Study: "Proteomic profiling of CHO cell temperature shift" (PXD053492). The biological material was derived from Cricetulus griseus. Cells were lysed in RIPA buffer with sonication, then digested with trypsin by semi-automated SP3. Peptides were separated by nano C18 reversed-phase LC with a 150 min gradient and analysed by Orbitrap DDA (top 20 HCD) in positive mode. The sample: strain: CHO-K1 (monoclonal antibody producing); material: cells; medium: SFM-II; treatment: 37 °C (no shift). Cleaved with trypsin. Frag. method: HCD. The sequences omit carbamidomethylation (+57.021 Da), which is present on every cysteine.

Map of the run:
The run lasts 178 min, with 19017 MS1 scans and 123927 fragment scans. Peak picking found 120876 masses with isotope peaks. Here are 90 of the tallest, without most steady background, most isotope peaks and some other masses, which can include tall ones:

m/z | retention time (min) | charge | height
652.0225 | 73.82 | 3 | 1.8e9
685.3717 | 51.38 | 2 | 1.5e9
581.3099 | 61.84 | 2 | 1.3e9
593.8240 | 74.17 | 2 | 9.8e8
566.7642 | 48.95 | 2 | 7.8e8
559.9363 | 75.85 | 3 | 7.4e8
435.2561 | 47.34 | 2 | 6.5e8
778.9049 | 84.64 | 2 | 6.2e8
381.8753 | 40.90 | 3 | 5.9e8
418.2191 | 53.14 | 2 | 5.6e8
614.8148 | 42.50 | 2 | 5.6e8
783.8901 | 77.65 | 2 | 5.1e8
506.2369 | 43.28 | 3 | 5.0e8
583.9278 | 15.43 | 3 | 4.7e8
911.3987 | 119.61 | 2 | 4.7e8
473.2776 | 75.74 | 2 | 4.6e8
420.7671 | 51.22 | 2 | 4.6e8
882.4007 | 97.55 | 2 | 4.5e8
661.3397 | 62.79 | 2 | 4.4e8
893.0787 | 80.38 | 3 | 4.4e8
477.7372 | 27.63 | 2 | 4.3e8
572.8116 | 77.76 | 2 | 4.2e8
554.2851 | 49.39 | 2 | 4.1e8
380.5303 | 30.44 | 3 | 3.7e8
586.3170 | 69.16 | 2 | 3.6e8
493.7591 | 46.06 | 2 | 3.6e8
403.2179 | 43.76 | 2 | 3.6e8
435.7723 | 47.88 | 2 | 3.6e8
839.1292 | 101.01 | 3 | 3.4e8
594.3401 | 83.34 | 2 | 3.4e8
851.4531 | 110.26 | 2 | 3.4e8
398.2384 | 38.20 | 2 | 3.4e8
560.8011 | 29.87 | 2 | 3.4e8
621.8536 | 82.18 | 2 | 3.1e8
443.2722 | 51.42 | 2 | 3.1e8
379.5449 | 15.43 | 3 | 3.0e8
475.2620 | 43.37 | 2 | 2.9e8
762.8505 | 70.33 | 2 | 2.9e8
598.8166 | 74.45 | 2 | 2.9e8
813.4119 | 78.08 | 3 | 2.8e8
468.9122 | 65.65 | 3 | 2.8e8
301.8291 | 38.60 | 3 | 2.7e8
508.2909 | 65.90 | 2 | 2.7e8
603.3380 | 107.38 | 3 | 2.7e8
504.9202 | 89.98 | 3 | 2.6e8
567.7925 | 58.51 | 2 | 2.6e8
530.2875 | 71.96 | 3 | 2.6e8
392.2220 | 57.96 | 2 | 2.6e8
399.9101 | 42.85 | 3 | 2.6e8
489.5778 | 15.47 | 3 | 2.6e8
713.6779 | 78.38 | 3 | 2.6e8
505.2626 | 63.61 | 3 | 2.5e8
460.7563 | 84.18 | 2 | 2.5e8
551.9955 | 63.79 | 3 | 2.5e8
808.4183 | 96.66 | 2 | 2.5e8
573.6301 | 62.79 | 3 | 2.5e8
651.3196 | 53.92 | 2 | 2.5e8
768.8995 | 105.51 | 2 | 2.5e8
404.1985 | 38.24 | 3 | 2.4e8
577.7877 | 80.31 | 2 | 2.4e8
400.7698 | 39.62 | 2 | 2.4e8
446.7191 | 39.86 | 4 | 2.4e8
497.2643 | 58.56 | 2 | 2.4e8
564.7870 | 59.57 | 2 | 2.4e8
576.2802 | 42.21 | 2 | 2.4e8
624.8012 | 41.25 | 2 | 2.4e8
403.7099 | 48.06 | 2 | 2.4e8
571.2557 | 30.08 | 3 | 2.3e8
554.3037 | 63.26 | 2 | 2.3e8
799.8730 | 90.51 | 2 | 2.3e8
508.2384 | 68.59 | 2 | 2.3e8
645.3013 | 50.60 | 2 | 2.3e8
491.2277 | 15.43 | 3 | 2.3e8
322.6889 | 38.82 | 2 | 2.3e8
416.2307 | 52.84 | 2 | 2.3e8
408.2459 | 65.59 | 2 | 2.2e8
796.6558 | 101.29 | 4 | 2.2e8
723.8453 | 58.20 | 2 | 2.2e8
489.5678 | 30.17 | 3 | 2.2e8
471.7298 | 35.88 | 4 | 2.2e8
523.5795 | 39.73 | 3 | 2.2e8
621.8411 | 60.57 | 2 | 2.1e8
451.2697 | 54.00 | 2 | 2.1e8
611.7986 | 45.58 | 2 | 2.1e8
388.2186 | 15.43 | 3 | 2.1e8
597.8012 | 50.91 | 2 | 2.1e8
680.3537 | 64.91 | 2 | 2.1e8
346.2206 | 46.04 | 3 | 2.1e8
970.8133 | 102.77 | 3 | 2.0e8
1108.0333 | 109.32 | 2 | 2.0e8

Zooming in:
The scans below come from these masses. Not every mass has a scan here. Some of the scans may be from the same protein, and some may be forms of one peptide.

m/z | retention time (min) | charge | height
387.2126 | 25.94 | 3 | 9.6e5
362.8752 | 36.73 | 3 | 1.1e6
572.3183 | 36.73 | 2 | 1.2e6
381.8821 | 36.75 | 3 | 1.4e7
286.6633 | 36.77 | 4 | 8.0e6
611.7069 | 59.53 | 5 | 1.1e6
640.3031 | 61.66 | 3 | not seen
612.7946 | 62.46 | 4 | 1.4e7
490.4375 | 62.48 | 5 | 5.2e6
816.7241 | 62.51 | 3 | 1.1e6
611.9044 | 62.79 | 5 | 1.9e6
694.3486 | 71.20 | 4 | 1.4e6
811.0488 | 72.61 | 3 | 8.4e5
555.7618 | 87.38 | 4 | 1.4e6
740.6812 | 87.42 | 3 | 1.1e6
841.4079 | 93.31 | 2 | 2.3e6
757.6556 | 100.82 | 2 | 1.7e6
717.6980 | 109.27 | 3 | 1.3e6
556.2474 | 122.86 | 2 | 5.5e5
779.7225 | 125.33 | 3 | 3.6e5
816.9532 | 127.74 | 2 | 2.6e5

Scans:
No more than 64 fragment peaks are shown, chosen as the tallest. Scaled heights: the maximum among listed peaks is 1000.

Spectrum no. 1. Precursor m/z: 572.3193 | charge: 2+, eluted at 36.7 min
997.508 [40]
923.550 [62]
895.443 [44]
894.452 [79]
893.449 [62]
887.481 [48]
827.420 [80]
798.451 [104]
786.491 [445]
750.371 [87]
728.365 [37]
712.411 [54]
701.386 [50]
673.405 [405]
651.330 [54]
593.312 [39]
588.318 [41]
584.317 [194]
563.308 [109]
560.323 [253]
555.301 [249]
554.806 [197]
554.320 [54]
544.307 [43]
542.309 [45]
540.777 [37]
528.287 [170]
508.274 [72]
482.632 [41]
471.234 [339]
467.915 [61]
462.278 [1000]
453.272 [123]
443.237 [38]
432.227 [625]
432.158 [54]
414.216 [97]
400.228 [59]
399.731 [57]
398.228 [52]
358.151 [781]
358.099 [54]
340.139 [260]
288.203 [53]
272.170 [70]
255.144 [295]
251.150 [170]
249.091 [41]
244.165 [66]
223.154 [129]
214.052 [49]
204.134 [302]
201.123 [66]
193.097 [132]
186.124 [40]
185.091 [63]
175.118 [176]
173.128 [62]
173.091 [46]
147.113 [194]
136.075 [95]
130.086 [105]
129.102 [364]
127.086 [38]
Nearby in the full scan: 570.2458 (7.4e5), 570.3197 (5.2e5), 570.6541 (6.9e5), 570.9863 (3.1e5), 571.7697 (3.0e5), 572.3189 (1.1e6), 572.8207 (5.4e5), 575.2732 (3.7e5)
Candidates: {"GYHLLKPMGK": 0.99}
Peaks accounted for: y1 at 147.113; y2 at 204.134; y4 at 432.227; y5 at 560.323; y6 at 673.405; y7 at 786.491; y8 at 923.550; y8 2+ at 462.278; b3 at 358.151; b4 at 471.234; b5 at 584.317; b6 at 712.411; y1-H2O at 129.102; y1-NH3 at 130.086; y2-H2O at 186.124; y4-H2O at 414.216; b3-H2O at 340.139; a2 at 193.097; a4 at 443.237; int. HL-CO at 223.154; int. HL at 251.150; Imm-Y at 136.075

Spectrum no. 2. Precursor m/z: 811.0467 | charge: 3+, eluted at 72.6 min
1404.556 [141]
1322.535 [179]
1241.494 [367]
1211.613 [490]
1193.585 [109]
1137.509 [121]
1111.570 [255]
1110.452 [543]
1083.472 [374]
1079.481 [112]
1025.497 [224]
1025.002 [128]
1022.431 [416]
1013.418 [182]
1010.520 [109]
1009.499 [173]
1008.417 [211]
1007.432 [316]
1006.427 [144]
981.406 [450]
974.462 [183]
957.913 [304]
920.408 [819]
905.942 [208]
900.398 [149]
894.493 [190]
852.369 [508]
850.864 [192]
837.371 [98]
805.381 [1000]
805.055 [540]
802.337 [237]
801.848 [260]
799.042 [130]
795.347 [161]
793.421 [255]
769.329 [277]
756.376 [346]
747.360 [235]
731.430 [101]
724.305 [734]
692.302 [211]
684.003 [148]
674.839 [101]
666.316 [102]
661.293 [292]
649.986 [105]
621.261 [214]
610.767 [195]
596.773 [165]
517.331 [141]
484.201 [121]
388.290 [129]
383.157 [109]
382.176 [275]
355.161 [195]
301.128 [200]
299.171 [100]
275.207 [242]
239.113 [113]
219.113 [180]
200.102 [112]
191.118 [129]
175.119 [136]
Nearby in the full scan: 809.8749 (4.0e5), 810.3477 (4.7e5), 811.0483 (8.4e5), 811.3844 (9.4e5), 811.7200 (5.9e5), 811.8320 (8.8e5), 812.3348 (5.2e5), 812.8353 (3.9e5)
Candidates: {"EN(-nh3)GVTHAIDYHTTDYVDEIKK": 0.70}
Peaks accounted for: y2 at 275.207; y3 at 388.290; y4 at 517.331; y6 at 731.430; y7 at 894.493; y10 at 1211.613; y11 2+ at 674.839; y12 2+ at 756.376; y15 2+ at 905.942; y16 2+ at 974.462; y17 2+ at 1025.002; b4 at 383.157; b5 at 484.201; b6 at 621.261; b7 at 692.302; b8 at 805.381; b9 at 920.408; b10 at 1083.472; b11 2+ at 610.767; b12 2+ at 661.293; b14 2+ at 769.329; b15 2+ at 850.864; b16 2+ at 900.398; b17 2+ at 957.913; b18 2+ at 1022.431; y10-H2O at 1193.585; y11-NH3 2+ at 666.316; y12-H2O 2+ at 747.360; b18-H2O 2+ at 1013.418; a4 at 355.161; precursor-H2O 3+ at 805.055; int. TH at 239.113; int. YH at 301.128; y17 2+ 13C at 1025.497

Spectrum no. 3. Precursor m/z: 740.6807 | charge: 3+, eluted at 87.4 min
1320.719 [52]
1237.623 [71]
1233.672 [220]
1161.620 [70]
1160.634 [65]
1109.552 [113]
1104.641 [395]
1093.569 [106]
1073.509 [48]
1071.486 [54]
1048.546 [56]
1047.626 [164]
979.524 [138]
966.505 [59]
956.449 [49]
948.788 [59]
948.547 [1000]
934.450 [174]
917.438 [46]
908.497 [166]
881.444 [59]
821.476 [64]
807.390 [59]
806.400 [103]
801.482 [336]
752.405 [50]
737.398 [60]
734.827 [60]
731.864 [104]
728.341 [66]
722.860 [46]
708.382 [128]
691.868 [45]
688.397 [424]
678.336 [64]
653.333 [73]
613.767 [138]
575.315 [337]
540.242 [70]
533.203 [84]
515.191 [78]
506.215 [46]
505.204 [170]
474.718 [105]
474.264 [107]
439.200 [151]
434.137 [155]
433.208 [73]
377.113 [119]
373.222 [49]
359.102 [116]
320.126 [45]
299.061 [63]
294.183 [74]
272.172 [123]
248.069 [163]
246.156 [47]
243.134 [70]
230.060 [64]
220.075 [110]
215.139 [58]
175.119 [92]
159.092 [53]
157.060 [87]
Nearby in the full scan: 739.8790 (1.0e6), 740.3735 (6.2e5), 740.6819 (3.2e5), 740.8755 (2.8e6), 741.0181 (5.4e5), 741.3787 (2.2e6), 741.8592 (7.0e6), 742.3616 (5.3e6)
Candidates: {"NTHATTHNAYDLEVMDIFK": 0.90}
Peaks accounted for: y2 at 294.183; y5 at 653.333; y6 at 752.405; y7 at 881.444; y9 at 1109.552; y16 2+ at 934.450; b8 2+ at 439.200; b9 2+ at 474.718; b11 2+ at 613.767; b13 2+ at 734.827

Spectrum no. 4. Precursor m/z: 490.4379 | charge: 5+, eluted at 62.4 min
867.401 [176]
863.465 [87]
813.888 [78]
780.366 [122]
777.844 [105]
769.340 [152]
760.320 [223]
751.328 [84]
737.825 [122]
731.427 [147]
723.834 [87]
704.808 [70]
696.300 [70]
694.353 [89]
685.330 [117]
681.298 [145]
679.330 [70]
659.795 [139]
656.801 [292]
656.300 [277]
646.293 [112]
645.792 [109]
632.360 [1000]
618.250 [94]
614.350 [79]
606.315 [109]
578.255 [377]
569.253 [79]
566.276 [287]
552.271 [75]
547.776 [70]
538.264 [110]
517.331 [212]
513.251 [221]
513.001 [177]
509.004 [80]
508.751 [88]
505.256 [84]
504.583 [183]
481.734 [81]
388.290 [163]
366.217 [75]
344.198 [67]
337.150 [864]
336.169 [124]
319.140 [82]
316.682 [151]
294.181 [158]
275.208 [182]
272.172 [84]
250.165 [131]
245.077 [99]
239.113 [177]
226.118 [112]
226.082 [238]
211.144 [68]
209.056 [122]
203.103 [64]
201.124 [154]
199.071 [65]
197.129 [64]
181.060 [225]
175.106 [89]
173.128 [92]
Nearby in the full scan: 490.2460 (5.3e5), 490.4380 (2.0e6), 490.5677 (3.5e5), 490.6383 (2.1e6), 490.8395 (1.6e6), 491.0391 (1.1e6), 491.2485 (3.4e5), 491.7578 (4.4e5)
Candidates: {"ENGVTHAIDYHTTDYVDEIKK": 0.99}
Peaks accounted for: y2 at 275.208; y3 at 388.290; y4 at 517.331; y5 at 632.360; y5 2+ at 316.682; y6 at 731.427; y6 2+ at 366.217; y8 2+ at 505.256; y10 2+ at 606.315; y12 3+ at 504.583; y13 2+ at 813.888; b14 2+ at 777.844; y4-H2O 2+ at 250.165; y5-H2O at 614.350; b2-H2O at 226.082; b14-NH3 2+ at 769.340

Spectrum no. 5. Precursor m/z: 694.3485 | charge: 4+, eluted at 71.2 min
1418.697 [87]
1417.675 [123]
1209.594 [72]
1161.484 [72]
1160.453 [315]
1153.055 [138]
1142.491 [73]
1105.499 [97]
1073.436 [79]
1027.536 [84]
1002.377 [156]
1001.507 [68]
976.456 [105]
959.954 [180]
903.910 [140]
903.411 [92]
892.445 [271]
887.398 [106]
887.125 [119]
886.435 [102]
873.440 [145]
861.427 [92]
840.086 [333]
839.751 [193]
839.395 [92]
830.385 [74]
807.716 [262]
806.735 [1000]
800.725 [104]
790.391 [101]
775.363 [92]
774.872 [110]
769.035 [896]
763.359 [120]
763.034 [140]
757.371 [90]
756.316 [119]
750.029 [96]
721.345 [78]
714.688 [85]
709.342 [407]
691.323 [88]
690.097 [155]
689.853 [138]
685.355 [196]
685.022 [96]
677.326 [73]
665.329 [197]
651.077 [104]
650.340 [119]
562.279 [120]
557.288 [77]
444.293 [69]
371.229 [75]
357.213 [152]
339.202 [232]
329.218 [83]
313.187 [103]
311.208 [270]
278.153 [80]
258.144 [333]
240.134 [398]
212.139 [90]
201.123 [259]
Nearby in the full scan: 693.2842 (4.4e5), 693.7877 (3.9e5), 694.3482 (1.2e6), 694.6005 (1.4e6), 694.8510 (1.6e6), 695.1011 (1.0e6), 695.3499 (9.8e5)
Candidates: {"VGTVIGSNKLEQMPSKEDAVEHFMK": 0.99}
Peaks accounted for: y2 at 278.153; y4 at 562.279; y5 at 691.323; y6 at 790.391; y7 at 861.427; y8 at 976.456; y9 at 1105.499; y12 at 1417.675; y12 2+ at 709.342; y15 2+ at 903.411; y16 2+ at 959.954; y19 3+ at 750.029; y20 2+ at 1153.055; y20 3+ at 769.035; y21 2+ at 1209.594; y21 3+ at 806.735; y22 3+ at 839.751; y23 3+ at 873.440; y24 3+ at 892.445; b3 at 258.144; b4 at 357.213; y14-NH3 2+ at 830.385; b3-H2O at 240.134; b4-H2O at 339.202; a4 at 329.218; precursor-H2O 4+ at 689.853; precursor-NH3 4+ at 690.097; int. TV at 201.123; int. PSK at 313.187; int. KLE at 371.229; y22 3+ 13C at 840.086; y15 2+ 13C at 903.910

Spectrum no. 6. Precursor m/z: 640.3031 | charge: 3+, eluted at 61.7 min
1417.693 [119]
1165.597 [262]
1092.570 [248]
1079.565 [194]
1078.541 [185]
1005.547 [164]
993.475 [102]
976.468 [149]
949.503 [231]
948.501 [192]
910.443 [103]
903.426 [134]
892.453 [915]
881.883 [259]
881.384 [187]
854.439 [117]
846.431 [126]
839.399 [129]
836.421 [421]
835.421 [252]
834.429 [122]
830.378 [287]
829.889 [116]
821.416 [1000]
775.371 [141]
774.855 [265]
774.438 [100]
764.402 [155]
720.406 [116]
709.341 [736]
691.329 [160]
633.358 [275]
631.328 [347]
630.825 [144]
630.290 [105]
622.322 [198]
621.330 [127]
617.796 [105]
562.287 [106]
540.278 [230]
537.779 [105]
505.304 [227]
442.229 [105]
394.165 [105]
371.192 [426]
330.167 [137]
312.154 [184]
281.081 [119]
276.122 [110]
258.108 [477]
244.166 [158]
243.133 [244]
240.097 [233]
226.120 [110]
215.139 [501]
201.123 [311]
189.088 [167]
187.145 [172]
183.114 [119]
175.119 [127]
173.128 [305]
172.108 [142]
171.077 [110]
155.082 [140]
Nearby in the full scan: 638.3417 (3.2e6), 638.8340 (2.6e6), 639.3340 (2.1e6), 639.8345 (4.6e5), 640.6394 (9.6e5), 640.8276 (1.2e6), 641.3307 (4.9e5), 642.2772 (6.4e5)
Compared with scan 5, the neutral mass is about 855.48 Da lighter. The peaks in common include that scan's y4, y5, y8, y12, y12 2+ and y15 2+.
Candidates: {"LEQMPSKEDAVEHFMK": 0.90}
Peaks accounted for: y4 at 562.287; y5 at 691.329; y8 at 976.468; y12 at 1417.693; y12 2+ at 709.341; y13 2+ at 774.855; y15 2+ at 903.426; b2 at 243.133; b3 at 371.192; y14-H2O 2+ at 829.889; y14-NH3 2+ at 830.378; a2 at 215.139
Apparently also in the isolation window: STSLAGMSQLASK (2+, m/z 640.83): b2 at 189.088; b3 at 276.122; y6 at 633.358; y7 at 764.402; y10 at 1005.547

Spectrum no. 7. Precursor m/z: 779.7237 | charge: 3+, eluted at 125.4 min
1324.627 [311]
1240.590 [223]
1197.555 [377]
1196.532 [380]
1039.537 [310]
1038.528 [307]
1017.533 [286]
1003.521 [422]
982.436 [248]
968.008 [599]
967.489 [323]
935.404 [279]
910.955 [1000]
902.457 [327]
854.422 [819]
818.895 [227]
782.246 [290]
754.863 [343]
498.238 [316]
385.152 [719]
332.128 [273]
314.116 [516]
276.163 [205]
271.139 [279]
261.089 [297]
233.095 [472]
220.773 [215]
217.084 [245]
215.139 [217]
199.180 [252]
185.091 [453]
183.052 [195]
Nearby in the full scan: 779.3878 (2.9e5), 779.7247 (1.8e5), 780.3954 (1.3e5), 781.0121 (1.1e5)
Candidates: {"EMAALIAQALQTINYGRDDDK isolated at M+1": 0.99}
Peaks accounted for: y8 at 982.436; y10 at 1196.532; y11 at 1324.627; y13 2+ at 754.863; y14 2+ at 818.895; y15 2+ at 854.422; y16 2+ at 910.955; y17 2+ at 967.489; y19 2+ at 1038.528; b2 at 261.089; b3 at 332.128; y16-NH3 2+ at 902.457; b3-H2O at 314.116; b4-H2O at 385.152; b5-H2O at 498.238; a2 at 233.095; int. TI at 215.139; int. AQA at 271.139

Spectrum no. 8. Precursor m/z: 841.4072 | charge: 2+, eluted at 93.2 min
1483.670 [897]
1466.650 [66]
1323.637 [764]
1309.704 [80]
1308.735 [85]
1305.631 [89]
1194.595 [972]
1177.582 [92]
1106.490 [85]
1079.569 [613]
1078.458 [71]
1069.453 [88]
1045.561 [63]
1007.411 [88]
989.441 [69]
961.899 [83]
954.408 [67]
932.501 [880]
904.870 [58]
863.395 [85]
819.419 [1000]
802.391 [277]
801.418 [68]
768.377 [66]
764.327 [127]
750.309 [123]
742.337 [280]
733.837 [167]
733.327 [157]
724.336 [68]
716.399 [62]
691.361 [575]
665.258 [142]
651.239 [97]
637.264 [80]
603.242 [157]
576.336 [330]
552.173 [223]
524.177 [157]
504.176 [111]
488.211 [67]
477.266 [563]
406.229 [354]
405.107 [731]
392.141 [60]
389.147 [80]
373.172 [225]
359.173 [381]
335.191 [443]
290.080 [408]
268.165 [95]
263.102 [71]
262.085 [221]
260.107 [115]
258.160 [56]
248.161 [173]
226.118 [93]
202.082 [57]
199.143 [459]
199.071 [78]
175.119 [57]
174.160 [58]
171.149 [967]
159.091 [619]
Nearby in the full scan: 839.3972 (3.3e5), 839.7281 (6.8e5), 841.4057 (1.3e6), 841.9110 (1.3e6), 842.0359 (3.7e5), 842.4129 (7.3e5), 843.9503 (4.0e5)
Candidates: {"VVCEDFLQDVAASTK": 0.99}
Peaks accounted for: y2 at 248.161; y3 at 335.191; y4 at 406.229; y5 at 477.266; y6 at 576.336; y7 at 691.361; y8 at 819.419; y9 at 932.501; y10 at 1079.569; y11 at 1194.595; y12 at 1323.637; y13 at 1483.670; y13 2+ at 742.337; b2 at 199.143; b3 at 359.173; b4 at 488.211; b5 at 603.242; b6 at 750.309; b7 at 863.395; y8-NH3 at 802.391; y12-H2O at 1305.631; y13-NH3 at 1466.650; y13-H2O 2+ at 733.327; a2 at 171.149; int. VC at 260.107; int. CE-CO at 262.085; int. DF at 263.102; int. CE at 290.080; int. VCE at 389.147; int. EDF at 392.141; int. CED at 405.107; int. VCED at 504.176; int. CEDF at 552.173

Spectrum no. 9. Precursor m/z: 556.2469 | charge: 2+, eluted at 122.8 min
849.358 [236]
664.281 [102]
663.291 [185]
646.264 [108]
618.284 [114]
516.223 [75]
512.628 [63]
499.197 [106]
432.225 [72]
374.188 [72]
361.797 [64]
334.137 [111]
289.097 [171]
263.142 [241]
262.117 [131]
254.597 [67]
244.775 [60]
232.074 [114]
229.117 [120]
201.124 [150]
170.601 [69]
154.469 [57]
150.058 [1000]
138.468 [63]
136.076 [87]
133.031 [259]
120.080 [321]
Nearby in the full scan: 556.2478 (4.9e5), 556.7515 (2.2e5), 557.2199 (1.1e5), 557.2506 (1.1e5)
Candidates: {"ACGLNFADLM": 0.99}
Peaks accounted for: y1 at 150.058; y2 at 263.142; b2 at 232.074; b3 at 289.097; b5 at 516.223; b6 at 663.291; b8 at 849.358; b5-NH3 at 499.197; b6-NH3 at 646.264; int. DL-CO at 201.124; int. DL at 229.117; int. NF at 262.117; int. FAD at 334.137; int. GLNF at 432.225; Imm-F at 120.080

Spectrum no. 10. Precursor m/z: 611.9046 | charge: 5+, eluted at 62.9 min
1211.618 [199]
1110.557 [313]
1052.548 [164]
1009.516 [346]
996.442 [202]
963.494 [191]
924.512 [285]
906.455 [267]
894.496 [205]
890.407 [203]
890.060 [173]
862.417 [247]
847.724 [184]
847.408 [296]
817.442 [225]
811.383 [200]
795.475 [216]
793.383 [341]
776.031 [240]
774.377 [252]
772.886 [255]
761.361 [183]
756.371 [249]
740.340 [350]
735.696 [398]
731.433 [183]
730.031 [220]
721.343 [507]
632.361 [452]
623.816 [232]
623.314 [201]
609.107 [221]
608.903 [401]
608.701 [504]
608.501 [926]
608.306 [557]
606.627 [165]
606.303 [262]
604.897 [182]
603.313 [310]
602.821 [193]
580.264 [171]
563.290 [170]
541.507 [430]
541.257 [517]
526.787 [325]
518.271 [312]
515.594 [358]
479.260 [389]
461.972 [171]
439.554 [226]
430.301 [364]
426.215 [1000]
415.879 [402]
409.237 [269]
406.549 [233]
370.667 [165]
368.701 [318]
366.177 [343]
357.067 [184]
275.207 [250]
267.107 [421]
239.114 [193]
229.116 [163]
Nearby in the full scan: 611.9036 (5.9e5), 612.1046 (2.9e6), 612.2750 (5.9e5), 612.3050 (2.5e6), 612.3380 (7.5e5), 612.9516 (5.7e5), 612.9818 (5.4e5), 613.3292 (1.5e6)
Relative to scan 4, the neutral mass is about 607.33 Da heavier. Recurring here: that scan's y2, y5, y6 and y10 2+.
Candidates: {"HEVLKEN(deam)GVTHAIDYHTTDYVDEIKK": 0.98}
Peaks accounted for: y2 at 275.207; y5 at 632.361; y6 at 731.433; y7 at 894.496; y8 at 1009.516; y9 at 1110.557; y10 at 1211.618; y10 2+ at 606.303; y12 2+ at 756.371; y19 3+ at 735.696; b2 at 267.107; b3 at 366.177; b4 at 479.260; b6 2+ at 368.701; b7 2+ at 426.215; b11 2+ at 623.314; b11 3+ at 415.879; b12 3+ at 439.554; b14 2+ at 772.886; b14 3+ at 515.594; b19 3+ at 721.343; a2 at 239.114; precursor-H2O 5+ at 608.306; precursor-NH3 5+ at 608.501; int. EV at 229.116; precursor-NH3 5+ 13C at 608.701; precursor-NH3 5+ 13C2 at 608.903; precursor-NH3 5+ 13C3 at 609.107; b11 2+ 13C at 623.816

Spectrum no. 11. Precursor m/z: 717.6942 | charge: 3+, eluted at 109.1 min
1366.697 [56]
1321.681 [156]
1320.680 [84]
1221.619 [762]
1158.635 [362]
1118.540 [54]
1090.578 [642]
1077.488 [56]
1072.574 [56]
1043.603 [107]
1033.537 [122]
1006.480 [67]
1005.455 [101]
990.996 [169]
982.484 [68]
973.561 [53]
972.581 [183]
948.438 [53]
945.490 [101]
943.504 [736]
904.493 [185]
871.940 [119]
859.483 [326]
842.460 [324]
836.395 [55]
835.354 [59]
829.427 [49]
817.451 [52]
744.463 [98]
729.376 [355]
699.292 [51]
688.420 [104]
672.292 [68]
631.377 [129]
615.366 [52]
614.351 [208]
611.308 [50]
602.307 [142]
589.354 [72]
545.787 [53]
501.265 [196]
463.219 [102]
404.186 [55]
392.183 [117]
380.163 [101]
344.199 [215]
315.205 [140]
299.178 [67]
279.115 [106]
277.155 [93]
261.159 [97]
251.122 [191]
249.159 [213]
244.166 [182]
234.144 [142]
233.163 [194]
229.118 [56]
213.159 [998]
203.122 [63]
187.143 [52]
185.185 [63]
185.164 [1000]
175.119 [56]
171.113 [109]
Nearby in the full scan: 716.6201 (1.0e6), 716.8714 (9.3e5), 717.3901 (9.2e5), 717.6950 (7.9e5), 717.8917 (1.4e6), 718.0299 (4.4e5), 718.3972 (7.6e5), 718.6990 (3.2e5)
Candidates: {"AVCGFHLGYLESEVELISK": 0.90}
Peaks accounted for: y2 at 234.144; y5 at 589.354; y6 at 688.420; y8 at 904.493; y9 at 1033.537; y12 at 1366.697; y17 2+ at 990.996; b2 at 171.113; b6 at 672.292; b9 at 1005.455; b10 at 1118.540
Apparently also in the isolation window: IVMFTIDIGEAPK (2+, m/z 717.39): b2 at 213.159; y2 at 244.166; b3 at 344.199; y5 at 501.265; y6 at 614.351; y7 at 729.376; y8 at 842.460; y9 at 943.504; y10 at 1090.578; y11 at 1221.619; y12 at 1320.680

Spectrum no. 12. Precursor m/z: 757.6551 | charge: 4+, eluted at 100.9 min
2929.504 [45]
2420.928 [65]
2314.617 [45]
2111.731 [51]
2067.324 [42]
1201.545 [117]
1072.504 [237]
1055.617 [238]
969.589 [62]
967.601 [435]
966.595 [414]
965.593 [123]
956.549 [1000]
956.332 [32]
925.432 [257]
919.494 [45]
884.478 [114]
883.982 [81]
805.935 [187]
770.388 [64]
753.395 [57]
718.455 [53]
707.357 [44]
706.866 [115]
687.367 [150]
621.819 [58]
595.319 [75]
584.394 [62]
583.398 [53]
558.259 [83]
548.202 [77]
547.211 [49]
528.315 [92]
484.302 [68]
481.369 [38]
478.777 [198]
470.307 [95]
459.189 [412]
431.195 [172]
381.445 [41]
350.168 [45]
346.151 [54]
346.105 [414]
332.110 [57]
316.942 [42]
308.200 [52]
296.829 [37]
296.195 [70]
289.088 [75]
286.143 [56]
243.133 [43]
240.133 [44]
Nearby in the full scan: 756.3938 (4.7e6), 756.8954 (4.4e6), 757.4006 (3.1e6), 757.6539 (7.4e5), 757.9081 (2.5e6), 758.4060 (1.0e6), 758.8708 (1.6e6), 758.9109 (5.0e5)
Candidates: {"LPPLPVTPGMEGAGVVVAVGEGVGDRKPGDR isolated at M+1": 0.60}
Peaks accounted for: y12 2+ at 621.819; y14 2+ at 706.866; y16 2+ at 805.935; y18 2+ at 883.982; y19 2+ at 919.494; y24 3+ at 770.388; b3 at 308.200; b7 at 718.455; y18 2+ 13C at 884.478

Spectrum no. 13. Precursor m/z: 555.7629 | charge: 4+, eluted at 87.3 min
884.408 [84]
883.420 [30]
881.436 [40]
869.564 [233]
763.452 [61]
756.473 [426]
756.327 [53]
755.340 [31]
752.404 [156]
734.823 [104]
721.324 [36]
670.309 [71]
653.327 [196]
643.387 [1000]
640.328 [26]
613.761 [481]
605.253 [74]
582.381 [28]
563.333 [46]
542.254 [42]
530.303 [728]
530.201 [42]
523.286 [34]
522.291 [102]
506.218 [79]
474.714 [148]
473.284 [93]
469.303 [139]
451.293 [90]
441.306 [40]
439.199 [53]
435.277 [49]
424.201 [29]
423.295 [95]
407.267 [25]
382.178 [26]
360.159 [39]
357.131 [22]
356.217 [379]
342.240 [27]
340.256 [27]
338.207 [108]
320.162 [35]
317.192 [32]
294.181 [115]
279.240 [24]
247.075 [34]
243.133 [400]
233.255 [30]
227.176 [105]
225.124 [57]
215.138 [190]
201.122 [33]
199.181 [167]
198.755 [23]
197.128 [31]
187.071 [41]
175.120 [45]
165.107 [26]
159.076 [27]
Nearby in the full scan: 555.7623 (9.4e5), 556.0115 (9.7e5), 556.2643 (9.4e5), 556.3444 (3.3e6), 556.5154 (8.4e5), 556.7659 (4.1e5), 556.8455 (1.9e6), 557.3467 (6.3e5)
The same neutral mass as scan 3, in a different charge state and at about the same time. Recurring here: scan 3's b8 2+, b9 2+, b11 2+, b13 2+, y2, y5, y6 and y7.
Candidates: {"NTHATTHNAYDLEVMDIFK": 0.99}
Peaks accounted for: y2 at 294.181; y3 at 407.267; y4 at 522.291; y5 at 653.327; y6 at 752.404; y7 at 881.436; b4 at 424.201; b7 2+ at 382.178; b8 2+ at 439.199; b9 2+ at 474.714; b11 2+ at 613.761; b12 2+ at 670.309; b13 2+ at 734.823; b16 3+ at 605.253; int. EVM at 360.159
Apparently also in the isolation window: ELLIIGGVAAR (2+, m/z 556.34): y1 at 175.120; b2 at 243.133; y3 at 317.192; b3 at 356.217; b4 at 469.303; y5 at 473.284; y6 at 530.303; b5 at 582.381; y7 at 643.387; y8 at 756.473

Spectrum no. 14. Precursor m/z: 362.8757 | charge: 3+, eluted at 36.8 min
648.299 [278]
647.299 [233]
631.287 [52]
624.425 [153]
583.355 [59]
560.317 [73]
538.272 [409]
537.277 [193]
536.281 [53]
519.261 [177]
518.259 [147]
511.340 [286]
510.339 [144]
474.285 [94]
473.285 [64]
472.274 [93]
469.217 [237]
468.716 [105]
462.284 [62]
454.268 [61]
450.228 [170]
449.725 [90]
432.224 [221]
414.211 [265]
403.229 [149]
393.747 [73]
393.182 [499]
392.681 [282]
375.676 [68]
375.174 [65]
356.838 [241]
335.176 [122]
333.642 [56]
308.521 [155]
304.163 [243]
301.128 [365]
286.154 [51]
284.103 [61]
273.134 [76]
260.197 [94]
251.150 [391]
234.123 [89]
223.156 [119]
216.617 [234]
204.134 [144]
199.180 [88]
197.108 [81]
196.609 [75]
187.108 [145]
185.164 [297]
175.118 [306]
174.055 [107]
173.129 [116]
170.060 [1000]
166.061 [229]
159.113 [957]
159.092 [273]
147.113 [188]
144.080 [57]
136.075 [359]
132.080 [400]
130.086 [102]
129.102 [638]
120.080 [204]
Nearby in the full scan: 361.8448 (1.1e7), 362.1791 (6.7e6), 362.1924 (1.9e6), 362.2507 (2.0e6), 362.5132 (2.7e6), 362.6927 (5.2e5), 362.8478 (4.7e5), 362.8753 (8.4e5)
Against scan 1, this peptide measures about 57.02 Da lighter. The two peak together, so the shorter may have broken off the longer in the ion source. Recurring here: that scan's y1, y2, y4, y5 and y8 2+. Shifted by that mass: scan 1's b3 to 301.128 (b2 here), b4 to 414.211 (b3 here).
Candidates: {"YHLLKPMGK": 0.99}
Peaks accounted for: y1 at 147.113; y2 at 204.134; y3 at 335.176; y4 at 432.224; y4 2+ at 216.617; y5 at 560.317; y7 2+ at 393.747; y8 2+ at 462.284; y8 3+ at 308.521; b2 at 301.128; b3 at 414.211; y1-H2O at 129.102; y1-NH3 at 130.086; y2-NH3 at 187.108; a2 at 273.134; Imm-Y at 136.075

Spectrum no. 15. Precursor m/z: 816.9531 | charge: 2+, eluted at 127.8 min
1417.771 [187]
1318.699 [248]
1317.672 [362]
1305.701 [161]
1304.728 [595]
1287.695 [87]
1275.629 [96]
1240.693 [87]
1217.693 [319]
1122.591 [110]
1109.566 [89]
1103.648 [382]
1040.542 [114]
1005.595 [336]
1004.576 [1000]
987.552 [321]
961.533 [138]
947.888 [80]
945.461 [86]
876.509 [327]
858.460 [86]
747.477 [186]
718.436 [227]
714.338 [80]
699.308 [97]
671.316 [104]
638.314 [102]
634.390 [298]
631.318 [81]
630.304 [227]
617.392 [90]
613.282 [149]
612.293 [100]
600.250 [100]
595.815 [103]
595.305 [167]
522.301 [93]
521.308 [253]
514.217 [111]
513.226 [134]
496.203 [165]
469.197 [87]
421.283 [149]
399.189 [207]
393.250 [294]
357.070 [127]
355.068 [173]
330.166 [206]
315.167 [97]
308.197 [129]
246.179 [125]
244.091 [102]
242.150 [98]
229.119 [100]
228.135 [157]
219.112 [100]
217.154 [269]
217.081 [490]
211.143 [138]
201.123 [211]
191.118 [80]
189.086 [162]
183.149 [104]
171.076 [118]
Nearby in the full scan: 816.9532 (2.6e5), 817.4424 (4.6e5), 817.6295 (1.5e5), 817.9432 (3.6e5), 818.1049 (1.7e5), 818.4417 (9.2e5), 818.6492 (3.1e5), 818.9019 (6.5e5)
Candidates: {"LPPLPVTPGMEGAGVVV": 0.80}
Peaks accounted for: y2 at 217.154; b2 at 211.143; b3 at 308.197; b4 at 421.283; b6 at 617.392; b7 at 718.436; b14 at 1317.672; a2 at 183.149

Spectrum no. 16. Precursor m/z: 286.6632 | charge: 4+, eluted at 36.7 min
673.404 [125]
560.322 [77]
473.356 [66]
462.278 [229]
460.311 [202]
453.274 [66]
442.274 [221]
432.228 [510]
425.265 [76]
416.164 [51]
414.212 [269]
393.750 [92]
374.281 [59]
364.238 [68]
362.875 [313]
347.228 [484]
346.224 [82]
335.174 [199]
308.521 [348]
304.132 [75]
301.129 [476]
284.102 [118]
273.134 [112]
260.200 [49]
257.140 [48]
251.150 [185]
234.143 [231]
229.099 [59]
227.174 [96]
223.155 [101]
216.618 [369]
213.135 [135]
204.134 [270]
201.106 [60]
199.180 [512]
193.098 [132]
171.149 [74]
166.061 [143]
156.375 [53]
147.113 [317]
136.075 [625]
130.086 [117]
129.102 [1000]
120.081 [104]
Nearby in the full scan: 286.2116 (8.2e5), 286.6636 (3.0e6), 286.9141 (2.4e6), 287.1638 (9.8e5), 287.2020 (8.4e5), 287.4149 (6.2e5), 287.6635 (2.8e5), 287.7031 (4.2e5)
Same neutral mass as scan 1, in a different charge state and at about the same time. Recurring here: that scan's y1, y2, y4, y5, y6 and y8 2+.
Candidates: {"GYHLLKPMGK": 0.99}
Peaks accounted for: y1 at 147.113; y2 at 204.134; y3 at 335.174; y4 at 432.228; y4 2+ at 216.618; y5 at 560.322; y6 at 673.404; y7 2+ at 393.750; y8 2+ at 462.278; y8 3+ at 308.521; y9 3+ at 362.875; y1-H2O at 129.102; y1-NH3 at 130.086; a2 at 193.098; int. LL-CO at 199.180; int. PM-CO at 201.106; int. HL-CO at 223.155; int. LL at 227.174; int. PM at 229.099; int. HL at 251.150; int. YH-CO at 273.134; int. YH at 301.129; int. YHL at 414.212; Imm-Y at 136.075

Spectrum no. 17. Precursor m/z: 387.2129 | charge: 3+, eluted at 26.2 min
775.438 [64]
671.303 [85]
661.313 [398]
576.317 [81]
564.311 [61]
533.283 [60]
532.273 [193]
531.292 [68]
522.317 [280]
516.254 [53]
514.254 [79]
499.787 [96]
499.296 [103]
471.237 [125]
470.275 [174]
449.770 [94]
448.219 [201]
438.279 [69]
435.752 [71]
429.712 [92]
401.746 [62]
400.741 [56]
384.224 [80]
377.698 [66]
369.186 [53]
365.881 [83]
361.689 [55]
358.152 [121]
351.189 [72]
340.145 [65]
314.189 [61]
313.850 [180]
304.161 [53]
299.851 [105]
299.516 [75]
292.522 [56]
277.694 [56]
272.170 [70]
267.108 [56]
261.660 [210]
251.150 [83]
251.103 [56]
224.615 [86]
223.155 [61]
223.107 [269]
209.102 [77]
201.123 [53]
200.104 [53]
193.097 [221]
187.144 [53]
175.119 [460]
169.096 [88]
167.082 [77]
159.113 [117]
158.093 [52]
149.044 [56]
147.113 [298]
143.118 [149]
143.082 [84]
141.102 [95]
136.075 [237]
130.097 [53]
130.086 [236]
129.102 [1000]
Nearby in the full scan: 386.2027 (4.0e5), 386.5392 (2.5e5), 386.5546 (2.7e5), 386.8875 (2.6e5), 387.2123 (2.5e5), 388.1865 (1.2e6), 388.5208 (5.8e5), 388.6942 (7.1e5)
Against scan 1, this peptide measures about 15.99 Da heavier. The peaks in common include scan 1's b3, b4 and y1. Shifted by that mass, divided by the ion's charge: scan 1's y4 to 448.219, y5 to 576.317, y8 2+ to 470.275.
Candidates: {"GYHLLKPM(ox)GK": 0.99}
Peaks accounted for: y1 at 147.113; y4 at 448.219; y4 2+ at 224.615; y5 at 576.317; y7 2+ at 401.746; y8 2+ at 470.275; y8 3+ at 313.850; b3 at 358.152; b4 at 471.237; y1-H2O at 129.102; y1-NH3 at 130.086; y4-CH4SO at 384.224; y8-CH4SO 2+ at 438.279; a2 at 193.097; precursor-CH4SO 3+ at 365.881; Imm-Y at 136.075

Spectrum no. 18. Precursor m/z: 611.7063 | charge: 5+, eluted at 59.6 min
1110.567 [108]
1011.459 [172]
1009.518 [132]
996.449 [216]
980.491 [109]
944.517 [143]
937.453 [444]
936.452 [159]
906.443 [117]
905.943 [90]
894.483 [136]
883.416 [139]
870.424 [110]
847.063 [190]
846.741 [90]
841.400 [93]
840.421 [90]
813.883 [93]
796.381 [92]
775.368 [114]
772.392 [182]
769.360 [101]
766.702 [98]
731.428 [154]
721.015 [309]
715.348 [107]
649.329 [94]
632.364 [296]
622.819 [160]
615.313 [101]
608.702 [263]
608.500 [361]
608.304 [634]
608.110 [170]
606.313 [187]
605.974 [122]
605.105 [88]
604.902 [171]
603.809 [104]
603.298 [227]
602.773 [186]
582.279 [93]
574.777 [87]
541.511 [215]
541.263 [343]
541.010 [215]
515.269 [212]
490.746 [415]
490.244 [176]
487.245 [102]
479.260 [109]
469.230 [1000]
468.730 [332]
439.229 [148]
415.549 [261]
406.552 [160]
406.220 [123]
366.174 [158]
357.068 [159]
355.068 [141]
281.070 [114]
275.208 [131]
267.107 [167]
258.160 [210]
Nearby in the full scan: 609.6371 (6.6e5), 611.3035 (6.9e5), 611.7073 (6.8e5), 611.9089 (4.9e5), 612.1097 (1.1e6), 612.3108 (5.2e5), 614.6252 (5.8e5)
Relative to scan 10, this peptide measures about 0.99 Da lighter. Recurring here: scan 10's b4, y2, y5, y6, y7, y8, y9 and y10 2+. Moved by the same mass, divided by the ion's charge: scan 10's b11 2+ to 622.819, b11 3+ to 415.549, b12 3+ to 439.229, b14 2+ to 772.392, b14 3+ to 515.269.
Candidates: {"HEVLKENGVTHAIDYHTTDYVDEIKK": 0.99}
Peaks accounted for: y2 at 275.208; y5 at 632.364; y6 at 731.428; y7 at 894.483; y8 at 1009.518; y9 at 1110.567; y10 2+ at 606.313; y13 2+ at 813.883; y14 2+ at 870.424; y15 2+ at 905.943; b2 at 267.107; b3 at 366.174; b4 at 479.260; b11 2+ at 622.819; b11 3+ at 415.549; b12 3+ at 439.229; b14 2+ at 772.392; b14 3+ at 515.269; b16 3+ at 615.313; b19 3+ at 721.015; b20 3+ at 775.368; b22 3+ at 846.741; b12-H2O 2+ at 649.329; precursor-H2O 5+ at 608.110; precursor-NH3 5+ at 608.304; precursor-NH3 5+ 13C at 608.500; precursor-NH3 5+ 13C2 at 608.702; y15 2+ 13C at 906.443

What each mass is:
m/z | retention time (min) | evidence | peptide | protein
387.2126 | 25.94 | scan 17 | GYHLLKPM(ox)GK | Synaptic vesicle membrane protein VAT-1 homolog (A0A8C2LCW7)
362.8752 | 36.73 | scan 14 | YHLLKPMGK | Synaptic vesicle membrane protein VAT-1 homolog (A0A8C2LCW7)
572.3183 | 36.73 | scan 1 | GYHLLKPMGK | Synaptic vesicle membrane protein VAT-1 homolog (A0A8C2LCW7)
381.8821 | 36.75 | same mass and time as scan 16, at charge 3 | GYHLLKPMGK | Synaptic vesicle membrane protein VAT-1 homolog (A0A8C2LCW7)
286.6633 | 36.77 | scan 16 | GYHLLKPMGK | Synaptic vesicle membrane protein VAT-1 homolog (A0A8C2LCW7)
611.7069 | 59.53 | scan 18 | HEVLKENGVTHAIDYHTTDYVDEIKK | Synaptic vesicle membrane protein VAT-1 homolog (A0A8C2LCW7)
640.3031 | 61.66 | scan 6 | LEQMPSKEDAVEHFMK | PARP1
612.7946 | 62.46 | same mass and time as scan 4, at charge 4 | ENGVTHAIDYHTTDYVDEIKK | Synaptic vesicle membrane protein VAT-1 homolog (A0A8C2LCW7)
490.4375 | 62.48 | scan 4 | ENGVTHAIDYHTTDYVDEIKK | Synaptic vesicle membrane protein VAT-1 homolog (A0A8C2LCW7)
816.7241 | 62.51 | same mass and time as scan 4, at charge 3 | ENGVTHAIDYHTTDYVDEIKK | Synaptic vesicle membrane protein VAT-1 homolog (A0A8C2LCW7)
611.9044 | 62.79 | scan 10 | HEVLKEN(deam)GVTHAIDYHTTDYVDEIKK | Synaptic vesicle membrane protein VAT-1 homolog (A0A8C2LCW7)
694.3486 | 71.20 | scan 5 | VGTVIGSNKLEQMPSKEDAVEHFMK | PARP1
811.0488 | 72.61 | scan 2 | EN(-nh3)GVTHAIDYHTTDYVDEIKK (uncertain) | Synaptic vesicle membrane protein VAT-1 homolog (A0A8C2LCW7), if the peptide is right
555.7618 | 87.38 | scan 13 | NTHATTHNAYDLEVMDIFK | PARP1
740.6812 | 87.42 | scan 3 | NTHATTHNAYDLEVMDIFK | PARP1
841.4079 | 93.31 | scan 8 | VVCEDFLQDVAASTK | PARP1
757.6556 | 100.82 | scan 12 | LPPLPVTPGMEGAGVVVAVGEGVGDRKPGDR isolated at M+1 (uncertain) | Synaptic vesicle membrane protein VAT-1 homolog (A0A8C2LCW7), if the peptide is right
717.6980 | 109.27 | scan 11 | AVCGFHLGYLESEVELISK | Synaptic vesicle membrane protein VAT-1 homolog (A0A8C2LCW7)
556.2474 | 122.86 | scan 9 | ACGLNFADLM | Synaptic vesicle membrane protein VAT-1 homolog (A0A8C2LCW7)
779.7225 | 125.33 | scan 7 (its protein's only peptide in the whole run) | EMAALIAQALQTINYGRDDDK isolated at M+1 | inositol-phosphate phosphatase (G3HMW7) (rests on one peptide)
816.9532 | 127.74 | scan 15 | LPPLPVTPGMEGAGVVV (uncertain) | Synaptic vesicle membrane protein VAT-1 homolog (A0A8C2LCW7), if the peptide is right

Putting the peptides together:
- Scans 1, 4, 9, 10, 11, 14, 16, 17 and 18: 6 peptides of Synaptic vesicle membrane protein VAT-1 homolog (A0A8C2LCW7). These scans cover residues 98-107, 239-264, 285-294 and 335-353 of its 406 residues. Scans 2, 12 and 15 may belong here too.
- Scans 3, 5, 6, 8 and 13: 4 peptides of Poly [ADP-ribose] polymerase 1 (PARP1, Q9R152). These scans cover residues 453-467, 591-615 and 819-837 of its 1013 residues.